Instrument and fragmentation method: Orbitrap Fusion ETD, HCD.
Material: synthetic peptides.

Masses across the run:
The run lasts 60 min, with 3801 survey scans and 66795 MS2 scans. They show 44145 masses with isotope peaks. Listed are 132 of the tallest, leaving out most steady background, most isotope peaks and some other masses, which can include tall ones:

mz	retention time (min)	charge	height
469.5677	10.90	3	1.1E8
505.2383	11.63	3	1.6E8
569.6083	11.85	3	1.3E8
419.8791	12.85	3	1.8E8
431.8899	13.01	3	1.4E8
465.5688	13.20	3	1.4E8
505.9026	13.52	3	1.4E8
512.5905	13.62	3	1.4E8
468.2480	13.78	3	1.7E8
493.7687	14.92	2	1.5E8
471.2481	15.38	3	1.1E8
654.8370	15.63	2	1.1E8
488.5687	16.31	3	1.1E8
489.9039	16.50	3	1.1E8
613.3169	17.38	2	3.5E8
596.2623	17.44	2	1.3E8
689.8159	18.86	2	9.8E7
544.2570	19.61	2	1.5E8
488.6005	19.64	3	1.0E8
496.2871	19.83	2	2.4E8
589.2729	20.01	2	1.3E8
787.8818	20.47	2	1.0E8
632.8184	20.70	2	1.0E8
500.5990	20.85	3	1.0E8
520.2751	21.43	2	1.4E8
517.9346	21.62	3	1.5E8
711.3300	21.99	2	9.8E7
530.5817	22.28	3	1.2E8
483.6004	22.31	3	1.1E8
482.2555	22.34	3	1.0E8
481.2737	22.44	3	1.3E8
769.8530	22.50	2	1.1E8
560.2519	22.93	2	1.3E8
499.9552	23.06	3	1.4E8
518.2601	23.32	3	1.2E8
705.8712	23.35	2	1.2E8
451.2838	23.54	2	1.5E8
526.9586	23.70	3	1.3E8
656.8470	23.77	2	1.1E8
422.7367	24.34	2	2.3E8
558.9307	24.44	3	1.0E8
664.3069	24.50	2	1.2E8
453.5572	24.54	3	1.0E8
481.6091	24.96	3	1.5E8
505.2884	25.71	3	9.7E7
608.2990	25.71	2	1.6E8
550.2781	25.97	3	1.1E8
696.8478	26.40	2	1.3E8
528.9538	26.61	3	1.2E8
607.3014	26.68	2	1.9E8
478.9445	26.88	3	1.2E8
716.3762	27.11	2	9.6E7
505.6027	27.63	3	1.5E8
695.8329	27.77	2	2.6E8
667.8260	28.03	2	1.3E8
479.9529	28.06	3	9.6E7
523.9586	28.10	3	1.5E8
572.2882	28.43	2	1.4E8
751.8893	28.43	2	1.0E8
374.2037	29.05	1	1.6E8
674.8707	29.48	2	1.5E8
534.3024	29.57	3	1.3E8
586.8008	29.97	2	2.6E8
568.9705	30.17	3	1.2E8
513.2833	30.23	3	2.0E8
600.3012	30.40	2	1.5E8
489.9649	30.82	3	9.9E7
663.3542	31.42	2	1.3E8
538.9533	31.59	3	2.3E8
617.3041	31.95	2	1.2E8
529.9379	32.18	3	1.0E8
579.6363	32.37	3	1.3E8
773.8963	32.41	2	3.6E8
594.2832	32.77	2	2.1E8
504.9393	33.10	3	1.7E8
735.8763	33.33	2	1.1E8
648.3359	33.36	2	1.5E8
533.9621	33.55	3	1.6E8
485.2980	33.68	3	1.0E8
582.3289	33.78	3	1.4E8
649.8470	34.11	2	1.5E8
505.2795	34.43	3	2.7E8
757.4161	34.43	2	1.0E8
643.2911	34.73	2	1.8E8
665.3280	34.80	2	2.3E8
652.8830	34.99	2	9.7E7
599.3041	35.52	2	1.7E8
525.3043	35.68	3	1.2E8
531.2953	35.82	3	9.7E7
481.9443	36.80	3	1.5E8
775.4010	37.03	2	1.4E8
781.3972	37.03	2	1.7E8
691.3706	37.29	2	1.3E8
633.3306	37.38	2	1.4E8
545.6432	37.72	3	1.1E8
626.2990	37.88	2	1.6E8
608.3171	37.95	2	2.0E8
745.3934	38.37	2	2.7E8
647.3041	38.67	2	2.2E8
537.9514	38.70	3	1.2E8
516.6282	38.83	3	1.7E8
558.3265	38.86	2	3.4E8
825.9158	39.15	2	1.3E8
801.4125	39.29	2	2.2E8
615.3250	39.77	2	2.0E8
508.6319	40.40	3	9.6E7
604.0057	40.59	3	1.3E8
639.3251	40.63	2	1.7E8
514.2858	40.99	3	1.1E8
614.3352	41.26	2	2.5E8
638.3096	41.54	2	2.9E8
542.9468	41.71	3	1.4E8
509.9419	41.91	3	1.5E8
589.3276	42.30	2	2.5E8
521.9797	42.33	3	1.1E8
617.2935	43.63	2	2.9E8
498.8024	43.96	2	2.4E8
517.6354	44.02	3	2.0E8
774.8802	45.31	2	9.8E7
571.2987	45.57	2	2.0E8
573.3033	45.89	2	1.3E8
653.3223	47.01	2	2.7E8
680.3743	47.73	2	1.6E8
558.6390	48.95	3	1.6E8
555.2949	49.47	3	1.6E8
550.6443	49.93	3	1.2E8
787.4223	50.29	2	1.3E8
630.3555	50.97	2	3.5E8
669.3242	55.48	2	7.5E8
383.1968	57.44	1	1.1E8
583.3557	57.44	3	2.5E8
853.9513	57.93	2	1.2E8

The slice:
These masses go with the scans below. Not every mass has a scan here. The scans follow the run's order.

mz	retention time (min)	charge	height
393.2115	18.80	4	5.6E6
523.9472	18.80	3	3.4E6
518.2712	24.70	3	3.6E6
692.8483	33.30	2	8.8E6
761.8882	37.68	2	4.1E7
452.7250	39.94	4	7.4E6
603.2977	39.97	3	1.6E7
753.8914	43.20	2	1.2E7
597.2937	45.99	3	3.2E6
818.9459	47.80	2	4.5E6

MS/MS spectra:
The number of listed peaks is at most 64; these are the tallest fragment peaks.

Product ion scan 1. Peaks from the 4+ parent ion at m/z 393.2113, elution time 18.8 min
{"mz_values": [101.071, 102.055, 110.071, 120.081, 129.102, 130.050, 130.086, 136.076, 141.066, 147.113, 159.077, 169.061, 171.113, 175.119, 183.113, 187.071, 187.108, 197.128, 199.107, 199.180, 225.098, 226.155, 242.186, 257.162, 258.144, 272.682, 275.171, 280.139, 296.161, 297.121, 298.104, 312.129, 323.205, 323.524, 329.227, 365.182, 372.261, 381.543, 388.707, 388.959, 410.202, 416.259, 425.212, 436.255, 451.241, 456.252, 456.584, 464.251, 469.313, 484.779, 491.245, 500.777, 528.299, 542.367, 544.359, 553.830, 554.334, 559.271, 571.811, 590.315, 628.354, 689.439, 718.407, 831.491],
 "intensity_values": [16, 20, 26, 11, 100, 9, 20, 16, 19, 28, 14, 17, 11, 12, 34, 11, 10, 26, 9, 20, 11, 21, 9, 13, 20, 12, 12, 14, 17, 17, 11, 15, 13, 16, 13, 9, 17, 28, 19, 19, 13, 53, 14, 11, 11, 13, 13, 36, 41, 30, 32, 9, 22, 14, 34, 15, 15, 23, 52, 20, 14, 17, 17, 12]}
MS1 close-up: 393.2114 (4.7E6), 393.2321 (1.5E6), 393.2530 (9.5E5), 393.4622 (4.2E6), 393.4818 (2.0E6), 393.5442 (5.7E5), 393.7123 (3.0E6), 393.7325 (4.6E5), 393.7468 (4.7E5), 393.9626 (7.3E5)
Peak identities: 147.113: y1, 275.171: y2, 491.245: y4, 590.315: y5, 718.407: y6, 831.491: y7, 484.779: y8++, 323.524: y8+++, 528.299: y9++, 571.811: y10++, 381.543: y10+++, 628.354: y11++, 129.102: y1-H2O, 130.086: y1-NH3, 257.162: y2-H2O, 258.144: y2-NH3, 169.061: b2-NH3, 297.121: b3-H2O, 298.104: b3-NH3, 410.202: b4-H2O, 101.071: a1, 388.707: prec-H2O++++, 388.959: prec-NH3++++, 159.077: internal GE-CO, 187.071: internal GE, 187.108: internal VS, 225.098: internal SH, 242.186: internal IK, 312.129: internal SSH, 425.212: internal LSSH, 102.055: imm(E), 110.071: imm(H)
Proposed sequence: QGELSSHIKVSEQK (very strong)

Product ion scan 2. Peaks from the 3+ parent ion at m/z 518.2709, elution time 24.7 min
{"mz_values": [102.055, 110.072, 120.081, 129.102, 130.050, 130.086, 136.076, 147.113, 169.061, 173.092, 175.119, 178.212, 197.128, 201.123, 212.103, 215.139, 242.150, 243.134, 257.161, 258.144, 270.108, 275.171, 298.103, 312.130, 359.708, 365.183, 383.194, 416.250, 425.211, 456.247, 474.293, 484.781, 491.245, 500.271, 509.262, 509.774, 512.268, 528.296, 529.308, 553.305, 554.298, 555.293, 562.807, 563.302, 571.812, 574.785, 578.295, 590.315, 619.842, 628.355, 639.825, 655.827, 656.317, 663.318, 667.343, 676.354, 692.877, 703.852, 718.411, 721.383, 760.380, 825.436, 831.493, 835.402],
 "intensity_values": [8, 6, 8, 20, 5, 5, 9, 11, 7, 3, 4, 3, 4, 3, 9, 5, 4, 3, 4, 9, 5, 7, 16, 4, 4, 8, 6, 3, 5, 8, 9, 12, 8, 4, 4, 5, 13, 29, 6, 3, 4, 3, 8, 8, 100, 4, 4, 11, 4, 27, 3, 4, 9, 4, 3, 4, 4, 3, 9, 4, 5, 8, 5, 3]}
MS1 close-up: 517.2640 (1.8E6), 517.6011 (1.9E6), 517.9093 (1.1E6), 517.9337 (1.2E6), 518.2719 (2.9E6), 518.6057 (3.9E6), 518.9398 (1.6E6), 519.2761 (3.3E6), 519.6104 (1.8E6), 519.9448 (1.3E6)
Relative to scan 1, the neutral mass is about 17.03 Da lighter. Shared peaks include that scan's y4, y5, y6, y7, y8++, y9++, y10++ and y11++.
Peak identities: 147.113: y1, 275.171: y2, 491.245: y4, 590.315: y5, 718.411: y6, 359.708: y6++, 831.493: y7, 416.250: y7++, 484.781: y8++, 528.296: y9++, 571.812: y10++, 628.355: y11++, 692.877: y12++, 721.383: y13++, 169.061: b2, 298.103: b3, 835.402: b8, 639.825: b12++, 703.852: b13++, 129.102: y1-H2O, 130.086: y1-NH3, 257.161: y2-H2O, 258.144: y2-NH3, 562.807: y10-H2O++, 563.302: y10-NH3++, 619.842: y11-NH3++, 270.108: a3, 512.268: prec-H2O+++, 201.123: internal LS, 215.139: internal EL-CO, 243.134: internal EL, 312.130: internal SSH, 425.211: internal LSSH, 102.055: imm(E), 110.072: imm(H)
Proposed sequence: (pyro)-QGELSSHIKVSEQK (very strong)

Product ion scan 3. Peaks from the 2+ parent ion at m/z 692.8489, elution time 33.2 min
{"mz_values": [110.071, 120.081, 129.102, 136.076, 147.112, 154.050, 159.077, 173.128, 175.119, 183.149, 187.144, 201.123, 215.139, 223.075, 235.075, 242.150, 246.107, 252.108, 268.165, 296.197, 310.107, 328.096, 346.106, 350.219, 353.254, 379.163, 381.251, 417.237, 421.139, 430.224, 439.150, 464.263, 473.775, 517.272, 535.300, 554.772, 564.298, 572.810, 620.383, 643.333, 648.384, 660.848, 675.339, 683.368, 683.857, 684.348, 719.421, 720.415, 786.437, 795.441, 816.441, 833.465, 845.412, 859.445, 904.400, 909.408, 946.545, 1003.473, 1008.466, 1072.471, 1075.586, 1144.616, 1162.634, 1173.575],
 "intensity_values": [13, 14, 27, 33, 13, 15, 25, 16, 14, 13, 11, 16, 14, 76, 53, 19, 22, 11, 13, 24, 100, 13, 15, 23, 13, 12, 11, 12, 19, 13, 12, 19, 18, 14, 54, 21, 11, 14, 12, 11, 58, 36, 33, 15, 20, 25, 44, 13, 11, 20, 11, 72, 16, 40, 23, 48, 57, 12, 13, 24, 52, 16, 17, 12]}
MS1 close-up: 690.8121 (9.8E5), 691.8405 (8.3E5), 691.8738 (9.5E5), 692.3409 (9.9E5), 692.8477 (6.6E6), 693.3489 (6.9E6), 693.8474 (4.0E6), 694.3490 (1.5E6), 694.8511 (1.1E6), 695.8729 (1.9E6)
Peak identities: 223.075: y2, 310.107: y3, 439.150: y4, 350.219: b3, 464.263: b4, 535.300: b5, 648.384: b6, 719.421: b7, 833.465: b8, 417.237: b8++, 946.545: b9, 473.775: b9++, 1075.586: b10, 1162.634: b11, 159.077: y2-CH4SO, 246.107: y3-CH4SO, 421.139: y4-H2O, 904.400: y9-NH3, 816.441: b8-NH3, 1144.616: b11-H2O, 572.810: b11-H2O++, 620.383: a6, 660.848: prec-CH4SO++, 235.075: internal SM(ox), 252.108: internal HN, 110.071: imm(H), 720.415: b7 iso1
Proposed sequence: LVHNALANLESM(ox)G (very strong)

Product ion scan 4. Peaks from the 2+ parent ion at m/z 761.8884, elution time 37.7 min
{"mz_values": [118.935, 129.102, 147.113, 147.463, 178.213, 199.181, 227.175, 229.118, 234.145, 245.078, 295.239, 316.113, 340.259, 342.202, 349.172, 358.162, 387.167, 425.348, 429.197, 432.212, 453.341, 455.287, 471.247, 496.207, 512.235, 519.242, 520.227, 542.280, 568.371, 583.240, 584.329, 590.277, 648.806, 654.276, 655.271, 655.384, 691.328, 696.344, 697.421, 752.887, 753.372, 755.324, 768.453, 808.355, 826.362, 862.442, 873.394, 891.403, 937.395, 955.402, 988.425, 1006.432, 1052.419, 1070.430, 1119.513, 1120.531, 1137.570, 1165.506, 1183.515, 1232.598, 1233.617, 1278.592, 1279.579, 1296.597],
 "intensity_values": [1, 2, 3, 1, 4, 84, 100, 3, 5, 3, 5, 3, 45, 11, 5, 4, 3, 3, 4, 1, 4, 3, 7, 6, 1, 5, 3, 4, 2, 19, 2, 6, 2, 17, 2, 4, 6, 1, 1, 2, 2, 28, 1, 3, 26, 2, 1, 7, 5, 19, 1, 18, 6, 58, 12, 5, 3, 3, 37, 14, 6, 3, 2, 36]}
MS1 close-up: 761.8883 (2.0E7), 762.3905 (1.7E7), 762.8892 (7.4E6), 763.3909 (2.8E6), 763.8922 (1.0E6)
Peak identities: 147.113: y1, 234.145: y2, 349.172: y3, 496.207: y4, 583.240: y5, 654.276: y6, 755.324: y7, 826.362: y8, 955.402: y9, 1070.430: y10, 1183.515: y11, 1296.597: y12, 648.806: y12++, 227.175: b2, 340.259: b3, 453.341: b4, 568.371: b5, 768.453: b7, 129.102: y1-H2O, 432.212: y4-CH4SO, 519.242: y5-CH4SO, 590.277: y6-CH4SO, 691.328: y7-CH4SO, 808.355: y8-H2O, 891.403: y9-CH4SO, 937.395: y9-H2O, 1006.432: y10-CH4SO, 1052.419: y10-H2O, 1119.513: y11-CH4SO, 1165.506: y11-H2O, 1232.598: y12-CH4SO, 1278.592: y12-H2O, 1279.579: y12-NH3, 696.344: y13-H2O++, 199.181: a2, 425.348: a4, 752.887: prec-H2O++, 753.372: prec-NH3++, 229.118: internal LD, 245.078: internal DE, 316.113: internal DEA, 342.202: internal LLD, 358.162: internal LDE, 429.197: internal LDEA, 455.287: internal ILLD, 471.247: internal LLDE, 655.271: y6 iso1, 1120.531: y11-CH4SO iso1, 1233.617: y12-CH4SO iso1
Proposed sequence: IILLDEATASM(ox)DSK (very strong)

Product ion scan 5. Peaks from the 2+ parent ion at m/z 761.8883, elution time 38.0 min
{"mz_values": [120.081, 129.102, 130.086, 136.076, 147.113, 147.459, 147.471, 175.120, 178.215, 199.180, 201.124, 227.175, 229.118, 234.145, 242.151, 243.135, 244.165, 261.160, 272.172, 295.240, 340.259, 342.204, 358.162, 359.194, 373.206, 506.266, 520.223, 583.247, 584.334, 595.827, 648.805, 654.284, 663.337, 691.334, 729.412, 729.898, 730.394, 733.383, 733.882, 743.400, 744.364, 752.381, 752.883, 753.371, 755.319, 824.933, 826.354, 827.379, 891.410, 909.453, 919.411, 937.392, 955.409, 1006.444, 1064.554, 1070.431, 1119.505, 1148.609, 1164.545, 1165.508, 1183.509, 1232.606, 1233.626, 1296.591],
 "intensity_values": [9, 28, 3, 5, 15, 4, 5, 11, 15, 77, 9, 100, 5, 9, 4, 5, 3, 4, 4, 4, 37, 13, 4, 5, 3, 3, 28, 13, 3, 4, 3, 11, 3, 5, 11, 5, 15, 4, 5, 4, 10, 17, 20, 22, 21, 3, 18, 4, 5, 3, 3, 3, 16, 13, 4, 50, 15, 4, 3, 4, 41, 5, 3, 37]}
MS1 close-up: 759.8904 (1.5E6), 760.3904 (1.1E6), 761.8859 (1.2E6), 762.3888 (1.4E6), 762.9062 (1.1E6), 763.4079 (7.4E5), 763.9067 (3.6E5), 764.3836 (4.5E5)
The same precursor as scan 4 and at about the same time. The peaks in common include that scan's y6, y7, y8, y9, y10, y11, y12 and y12++.
Peak identities: 147.113: y1, 234.145: y2, 583.247: y5, 654.284: y6, 755.319: y7, 826.354: y8, 955.409: y9, 1070.431: y10, 1183.509: y11, 1296.591: y12, 648.805: y12++, 227.175: b2, 340.259: b3, 129.102: y1-H2O, 130.086: y1-NH3, 691.334: y7-CH4SO, 891.410: y9-CH4SO, 937.392: y9-H2O, 1006.444: y10-CH4SO, 1119.505: y11-CH4SO, 1165.508: y11-H2O, 1232.606: y12-CH4SO, 199.180: a2, 729.898: prec-CH4SO++, 752.883: prec-H2O++, 753.371: prec-NH3++, 201.124: internal LD-CO, 229.118: internal LD, 342.204: internal LLD, 358.162: internal LDE, 1233.626: y12-CH4SO iso1
Proposed sequence: IILLDEATASM(ox)DSK (very strong)

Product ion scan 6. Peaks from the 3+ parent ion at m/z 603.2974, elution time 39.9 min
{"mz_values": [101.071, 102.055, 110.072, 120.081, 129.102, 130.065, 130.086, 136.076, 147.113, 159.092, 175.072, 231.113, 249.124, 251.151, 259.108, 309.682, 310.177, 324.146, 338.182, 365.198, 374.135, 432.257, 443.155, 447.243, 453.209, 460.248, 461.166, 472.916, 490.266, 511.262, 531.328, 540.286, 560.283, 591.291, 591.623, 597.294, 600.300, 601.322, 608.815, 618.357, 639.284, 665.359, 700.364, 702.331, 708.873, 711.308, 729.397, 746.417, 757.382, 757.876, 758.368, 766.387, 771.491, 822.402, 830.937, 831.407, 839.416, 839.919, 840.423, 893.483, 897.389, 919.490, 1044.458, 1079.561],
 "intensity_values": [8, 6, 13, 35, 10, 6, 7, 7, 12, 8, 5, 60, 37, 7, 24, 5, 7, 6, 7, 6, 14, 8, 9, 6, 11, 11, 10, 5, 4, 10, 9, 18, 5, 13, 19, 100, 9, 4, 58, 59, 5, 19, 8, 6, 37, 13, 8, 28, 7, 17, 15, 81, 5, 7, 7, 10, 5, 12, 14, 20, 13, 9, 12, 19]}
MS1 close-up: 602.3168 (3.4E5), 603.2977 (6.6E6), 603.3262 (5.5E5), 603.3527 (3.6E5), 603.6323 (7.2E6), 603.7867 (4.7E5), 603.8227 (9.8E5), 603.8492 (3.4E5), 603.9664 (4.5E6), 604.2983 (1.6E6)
Peak identities: 147.113: y1, 432.257: y3, 531.328: y4, 618.357: y5, 309.682: y5++, 746.417: y6, 893.483: y7, 447.243: y7++, 1079.561: y8, 540.286: y8++, 608.815: y9++, 665.359: y10++, 708.873: y11++, 472.916: y11+++, 766.387: y12++, 511.262: y12+++, 839.919: y13++, 560.283: y13+++, 639.284: b10++, 129.102: y1-H2O, 130.086: y1-NH3, 365.198: y6-NH3++, 600.300: y9-NH3++, 700.364: y11-NH3++, 757.382: y12-H2O++, 259.108: b2-H2O, 374.135: b3-H2O, 461.166: b4-H2O, 711.308: b6-H2O, 897.389: b7-H2O, 1044.458: b8-H2O, 102.055: a1, 249.124: a2, 597.294: prec-H2O+++, 251.151: internal LH, 324.146: internal HW, 338.182: internal SLH, 453.209: internal DSLH, 101.071: imm(Q), 110.072: imm(H), 120.081: imm(F), 159.092: imm(W), 840.423: y13++ iso1
Proposed sequence: EFDSLHWFQSVREK (very strong)

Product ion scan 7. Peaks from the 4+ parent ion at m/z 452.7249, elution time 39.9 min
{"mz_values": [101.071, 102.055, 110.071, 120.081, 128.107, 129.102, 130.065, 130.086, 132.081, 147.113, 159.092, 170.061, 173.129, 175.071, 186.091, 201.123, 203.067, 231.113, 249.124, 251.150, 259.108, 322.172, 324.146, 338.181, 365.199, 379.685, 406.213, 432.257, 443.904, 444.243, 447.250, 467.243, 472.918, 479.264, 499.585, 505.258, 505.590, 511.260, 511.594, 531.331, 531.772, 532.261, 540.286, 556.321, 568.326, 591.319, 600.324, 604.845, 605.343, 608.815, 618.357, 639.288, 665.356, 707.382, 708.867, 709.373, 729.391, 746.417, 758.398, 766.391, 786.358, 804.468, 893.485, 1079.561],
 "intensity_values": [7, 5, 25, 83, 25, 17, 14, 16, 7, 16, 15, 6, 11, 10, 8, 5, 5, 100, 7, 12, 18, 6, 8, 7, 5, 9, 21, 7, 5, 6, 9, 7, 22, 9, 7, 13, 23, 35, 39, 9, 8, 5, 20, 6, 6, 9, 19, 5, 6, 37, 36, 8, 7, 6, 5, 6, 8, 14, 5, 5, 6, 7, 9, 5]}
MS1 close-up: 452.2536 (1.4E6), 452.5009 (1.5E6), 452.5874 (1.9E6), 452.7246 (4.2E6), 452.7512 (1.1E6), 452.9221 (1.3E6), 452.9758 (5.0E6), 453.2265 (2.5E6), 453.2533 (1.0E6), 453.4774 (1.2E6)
The same neutral mass as scan 6, in a different charge state and at about the same time. Shared peaks include scan 6's y8, y8++, y9++, y10++, y11++, y11+++, y12++ and y12+++.
Peak identities: 147.113: y1, 432.257: y3, 531.331: y4, 618.357: y5, 746.417: y6, 893.485: y7, 447.250: y7++, 1079.561: y8, 540.286: y8++, 608.815: y9++, 406.213: y9+++, 665.356: y10++, 443.904: y10+++, 708.867: y11++, 472.918: y11+++, 766.391: y12++, 511.260: y12+++, 639.288: b10++, 129.102: y1-H2O, 130.086: y1-NH3, 729.391: y6-NH3, 365.199: y6-NH3++, 531.772: y8-NH3++, 259.108: b2-H2O, 102.055: a1, 249.124: a2, 173.129: internal SL-CO, 175.071: internal DS-CO, 201.123: internal SL, 203.067: internal DS, 251.150: internal LH, 324.146: internal HW, 338.181: internal SLH, 101.071: imm(Q), 110.071: imm(H), 120.081: imm(F), 159.092: imm(W), 444.243: y10+++ iso1, 511.594: y12+++ iso1, 709.373: y11++ iso1
Proposed sequence: EFDSLHWFQSVREK (very strong)

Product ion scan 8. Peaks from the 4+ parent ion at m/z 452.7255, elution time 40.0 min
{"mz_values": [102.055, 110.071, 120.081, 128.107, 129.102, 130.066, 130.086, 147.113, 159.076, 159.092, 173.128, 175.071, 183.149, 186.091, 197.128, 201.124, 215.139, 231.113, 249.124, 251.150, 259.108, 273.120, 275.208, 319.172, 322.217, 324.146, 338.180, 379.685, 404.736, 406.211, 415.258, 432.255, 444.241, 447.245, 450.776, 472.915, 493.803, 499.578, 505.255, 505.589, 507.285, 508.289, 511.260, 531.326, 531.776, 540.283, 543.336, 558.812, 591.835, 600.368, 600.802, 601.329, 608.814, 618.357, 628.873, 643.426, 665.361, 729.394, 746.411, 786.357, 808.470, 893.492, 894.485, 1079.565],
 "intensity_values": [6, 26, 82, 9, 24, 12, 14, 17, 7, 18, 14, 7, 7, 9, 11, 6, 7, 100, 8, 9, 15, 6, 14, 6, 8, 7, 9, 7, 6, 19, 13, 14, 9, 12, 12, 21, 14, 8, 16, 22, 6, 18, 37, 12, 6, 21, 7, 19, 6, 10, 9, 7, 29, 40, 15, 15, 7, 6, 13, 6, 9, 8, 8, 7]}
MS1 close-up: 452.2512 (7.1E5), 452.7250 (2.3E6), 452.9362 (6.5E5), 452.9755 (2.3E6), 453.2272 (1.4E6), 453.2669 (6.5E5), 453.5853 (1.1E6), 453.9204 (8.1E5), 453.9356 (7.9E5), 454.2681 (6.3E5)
The same precursor as scan 7 and at about the same time. The peaks in common include scan 7's y7++, y8, y8++, y9++, y9+++, y10++, y11+++ and y12+++.
Peak identities: 147.113: y1, 432.255: y3, 531.326: y4, 618.357: y5, 746.411: y6, 893.492: y7, 447.245: y7++, 1079.565: y8, 540.283: y8++, 608.814: y9++, 406.211: y9+++, 665.361: y10++, 472.915: y11+++, 511.260: y12+++, 129.102: y1-H2O, 130.086: y1-NH3, 130.066: y2-NH3++, 601.329: y5-NH3, 729.394: y6-NH3, 531.776: y8-NH3++, 259.108: b2-H2O, 102.055: a1, 249.124: a2, 173.128: internal SL-CO, 201.124: internal SL, 251.150: internal LH, 324.146: internal HW, 338.180: internal SLH, 110.071: imm(H), 120.081: imm(F), 159.092: imm(W), 894.485: y7 iso1
Proposed sequence: EFDSLHWFQSVREK (very strong)

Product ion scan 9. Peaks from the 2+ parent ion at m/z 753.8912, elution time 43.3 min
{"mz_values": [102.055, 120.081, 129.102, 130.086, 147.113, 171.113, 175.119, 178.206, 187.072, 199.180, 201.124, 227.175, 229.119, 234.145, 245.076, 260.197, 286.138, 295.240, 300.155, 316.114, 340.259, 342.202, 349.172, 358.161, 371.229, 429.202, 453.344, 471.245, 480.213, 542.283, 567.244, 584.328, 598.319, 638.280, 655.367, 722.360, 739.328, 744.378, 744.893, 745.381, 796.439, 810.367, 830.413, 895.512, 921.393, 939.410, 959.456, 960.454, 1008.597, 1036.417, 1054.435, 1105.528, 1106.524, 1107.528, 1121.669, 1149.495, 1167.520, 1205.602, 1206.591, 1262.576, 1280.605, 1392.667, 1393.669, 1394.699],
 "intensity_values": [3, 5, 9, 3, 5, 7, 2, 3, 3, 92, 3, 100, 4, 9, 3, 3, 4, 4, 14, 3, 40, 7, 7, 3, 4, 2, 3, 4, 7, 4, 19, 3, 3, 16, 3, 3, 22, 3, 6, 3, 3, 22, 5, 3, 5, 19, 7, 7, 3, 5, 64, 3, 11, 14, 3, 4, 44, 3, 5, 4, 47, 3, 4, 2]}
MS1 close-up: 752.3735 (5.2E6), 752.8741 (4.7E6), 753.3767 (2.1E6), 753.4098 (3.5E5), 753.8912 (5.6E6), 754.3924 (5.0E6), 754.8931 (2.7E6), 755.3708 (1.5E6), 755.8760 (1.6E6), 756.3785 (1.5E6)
Compared with scan 5, the neutral mass is about 15.99 Da lighter. Recurring here: scan 5's b2, b3, y1 and y2. Shifted by that mass: that scan's y5 to 567.244, y6 to 638.280, y7 to 739.328, y8 to 810.367, y9 to 939.410.
Peak identities: 147.113: y1, 234.145: y2, 349.172: y3, 480.213: y4, 567.244: y5, 638.280: y6, 739.328: y7, 810.367: y8, 939.410: y9, 1054.435: y10, 1167.520: y11, 1280.605: y12, 227.175: b2, 340.259: b3, 453.344: b4, 129.102: y1-H2O, 130.086: y1-NH3, 921.393: y9-H2O, 1036.417: y10-H2O, 199.180: a2, 745.381: prec-NH3++, 201.124: internal LD-CO, 229.119: internal LD, 245.076: internal DE, 316.114: internal DEA, 342.202: internal LLD, 358.161: internal LDE, 429.202: internal LDEA, 471.245: internal LLDE, 102.055: imm(E)
Proposed sequence: IILLDEATASMDSK (very strong)

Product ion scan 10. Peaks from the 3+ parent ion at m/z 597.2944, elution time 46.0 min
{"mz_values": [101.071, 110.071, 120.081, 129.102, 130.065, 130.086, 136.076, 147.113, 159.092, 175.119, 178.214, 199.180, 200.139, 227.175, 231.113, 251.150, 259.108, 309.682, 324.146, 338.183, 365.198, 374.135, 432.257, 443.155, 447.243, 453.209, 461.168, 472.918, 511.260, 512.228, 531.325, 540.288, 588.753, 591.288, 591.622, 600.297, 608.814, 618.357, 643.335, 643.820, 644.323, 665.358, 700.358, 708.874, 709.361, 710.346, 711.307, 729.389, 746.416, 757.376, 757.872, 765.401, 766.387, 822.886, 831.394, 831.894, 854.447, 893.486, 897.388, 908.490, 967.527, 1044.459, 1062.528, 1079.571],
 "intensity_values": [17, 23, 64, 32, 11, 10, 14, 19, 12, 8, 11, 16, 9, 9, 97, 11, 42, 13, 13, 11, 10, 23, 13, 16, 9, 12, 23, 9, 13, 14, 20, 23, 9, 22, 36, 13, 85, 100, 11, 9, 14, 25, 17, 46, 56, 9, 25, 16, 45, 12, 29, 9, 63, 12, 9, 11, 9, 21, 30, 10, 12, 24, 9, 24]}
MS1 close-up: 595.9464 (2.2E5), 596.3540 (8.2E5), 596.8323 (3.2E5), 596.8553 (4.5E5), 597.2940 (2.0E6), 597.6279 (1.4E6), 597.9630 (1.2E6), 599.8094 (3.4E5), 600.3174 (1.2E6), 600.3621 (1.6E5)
Against scan 6, the neutral mass is about 18.01 Da lighter. Shared peaks include scan 6's y8, y8++, y9++, y10++, y11++, y11+++, y12++ and y12+++.
Peak identities: 147.113: y1, 432.257: y3, 531.325: y4, 618.357: y5, 309.682: y5++, 746.416: y6, 893.486: y7, 447.243: y7++, 1079.571: y8, 540.288: y8++, 608.814: y9++, 665.358: y10++, 708.874: y11++, 472.918: y11+++, 766.387: y12++, 511.260: y12+++, 259.108: b2, 374.135: b3, 461.168: b4, 711.307: b6, 897.388: b7, 1044.459: b8, 129.102: y1-H2O, 130.086: y1-NH3, 729.389: y6-NH3, 365.198: y6-NH3++, 1062.528: y8-NH3, 600.297: y9-NH3++, 700.358: y11-NH3++, 757.376: y12-H2O++, 443.155: b4-H2O, 231.113: a2, 591.288: prec-H2O+++, 591.622: prec-NH3+++, 251.150: internal LH, 324.146: internal HW, 338.183: internal SLH, 453.209: internal DSLH, 101.071: imm(Q), 110.071: imm(H), 120.081: imm(F), 159.092: imm(W)
Proposed sequence: E(-h2o)FDSLHWFQSVREK (weak); else EFD(-h2o)SLHWFQSVREK (very weak)

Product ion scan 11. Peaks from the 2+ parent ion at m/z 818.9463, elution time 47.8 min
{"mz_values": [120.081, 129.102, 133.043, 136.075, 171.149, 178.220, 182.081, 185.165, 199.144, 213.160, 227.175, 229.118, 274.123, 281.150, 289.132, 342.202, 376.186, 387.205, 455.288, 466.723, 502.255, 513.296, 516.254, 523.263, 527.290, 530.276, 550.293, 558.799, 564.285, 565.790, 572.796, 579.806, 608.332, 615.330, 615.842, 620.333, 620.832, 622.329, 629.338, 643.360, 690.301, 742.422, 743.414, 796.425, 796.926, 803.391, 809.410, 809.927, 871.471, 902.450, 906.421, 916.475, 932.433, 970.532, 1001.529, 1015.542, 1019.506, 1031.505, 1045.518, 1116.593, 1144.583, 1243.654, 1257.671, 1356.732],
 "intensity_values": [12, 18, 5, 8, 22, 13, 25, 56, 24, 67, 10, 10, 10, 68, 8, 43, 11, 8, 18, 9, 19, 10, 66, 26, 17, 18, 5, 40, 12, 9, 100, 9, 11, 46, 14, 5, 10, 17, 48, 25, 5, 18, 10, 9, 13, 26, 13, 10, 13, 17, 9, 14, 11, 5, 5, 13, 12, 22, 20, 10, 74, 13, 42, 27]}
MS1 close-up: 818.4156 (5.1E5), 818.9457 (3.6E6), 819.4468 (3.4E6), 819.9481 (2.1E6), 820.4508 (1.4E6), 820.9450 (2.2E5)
Peak identities: 182.081: y1, 281.150: y2, 213.160: b2, 342.202: b3, 455.288: b4, 743.414: b6, 871.471: b7, 1031.505: b8, 516.254: b8++, 1144.583: b9, 572.796: b9++, 1257.671: b10, 629.338: b10++, 1356.732: b11, 564.285: b9-NH3++, 620.333: b10-H2O++, 185.165: a2, 1116.593: a9, 171.149: internal VV-CO, 199.144: internal VV, 227.175: internal LL, 229.118: internal VE, 274.123: internal LC(cam), 289.132: internal C(cam)K, 387.205: internal C(cam)LL, 530.276: internal LC(cam)KQ, 133.043: imm(C(cam)), 136.075: imm(Y)
Proposed sequence: LVELC(cam)KQC(cam)LLVVY (very strong)

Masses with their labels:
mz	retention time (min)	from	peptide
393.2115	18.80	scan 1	QGELSSHIKVSEQK
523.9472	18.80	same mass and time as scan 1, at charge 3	QGELSSHIKVSEQK
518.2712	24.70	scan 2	(pyro)-QGELSSHIKVSEQK
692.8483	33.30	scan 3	LVHNALANLESM(ox)G
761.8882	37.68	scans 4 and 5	IILLDEATASM(ox)DSK
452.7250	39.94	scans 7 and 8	EFDSLHWFQSVREK
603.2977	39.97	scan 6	EFDSLHWFQSVREK
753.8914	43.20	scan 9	IILLDEATASMDSK
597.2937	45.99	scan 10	E(-h2o)FDSLHWFQSVREK (site uncertain)
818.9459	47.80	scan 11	LVELC(cam)KQC(cam)LLVVY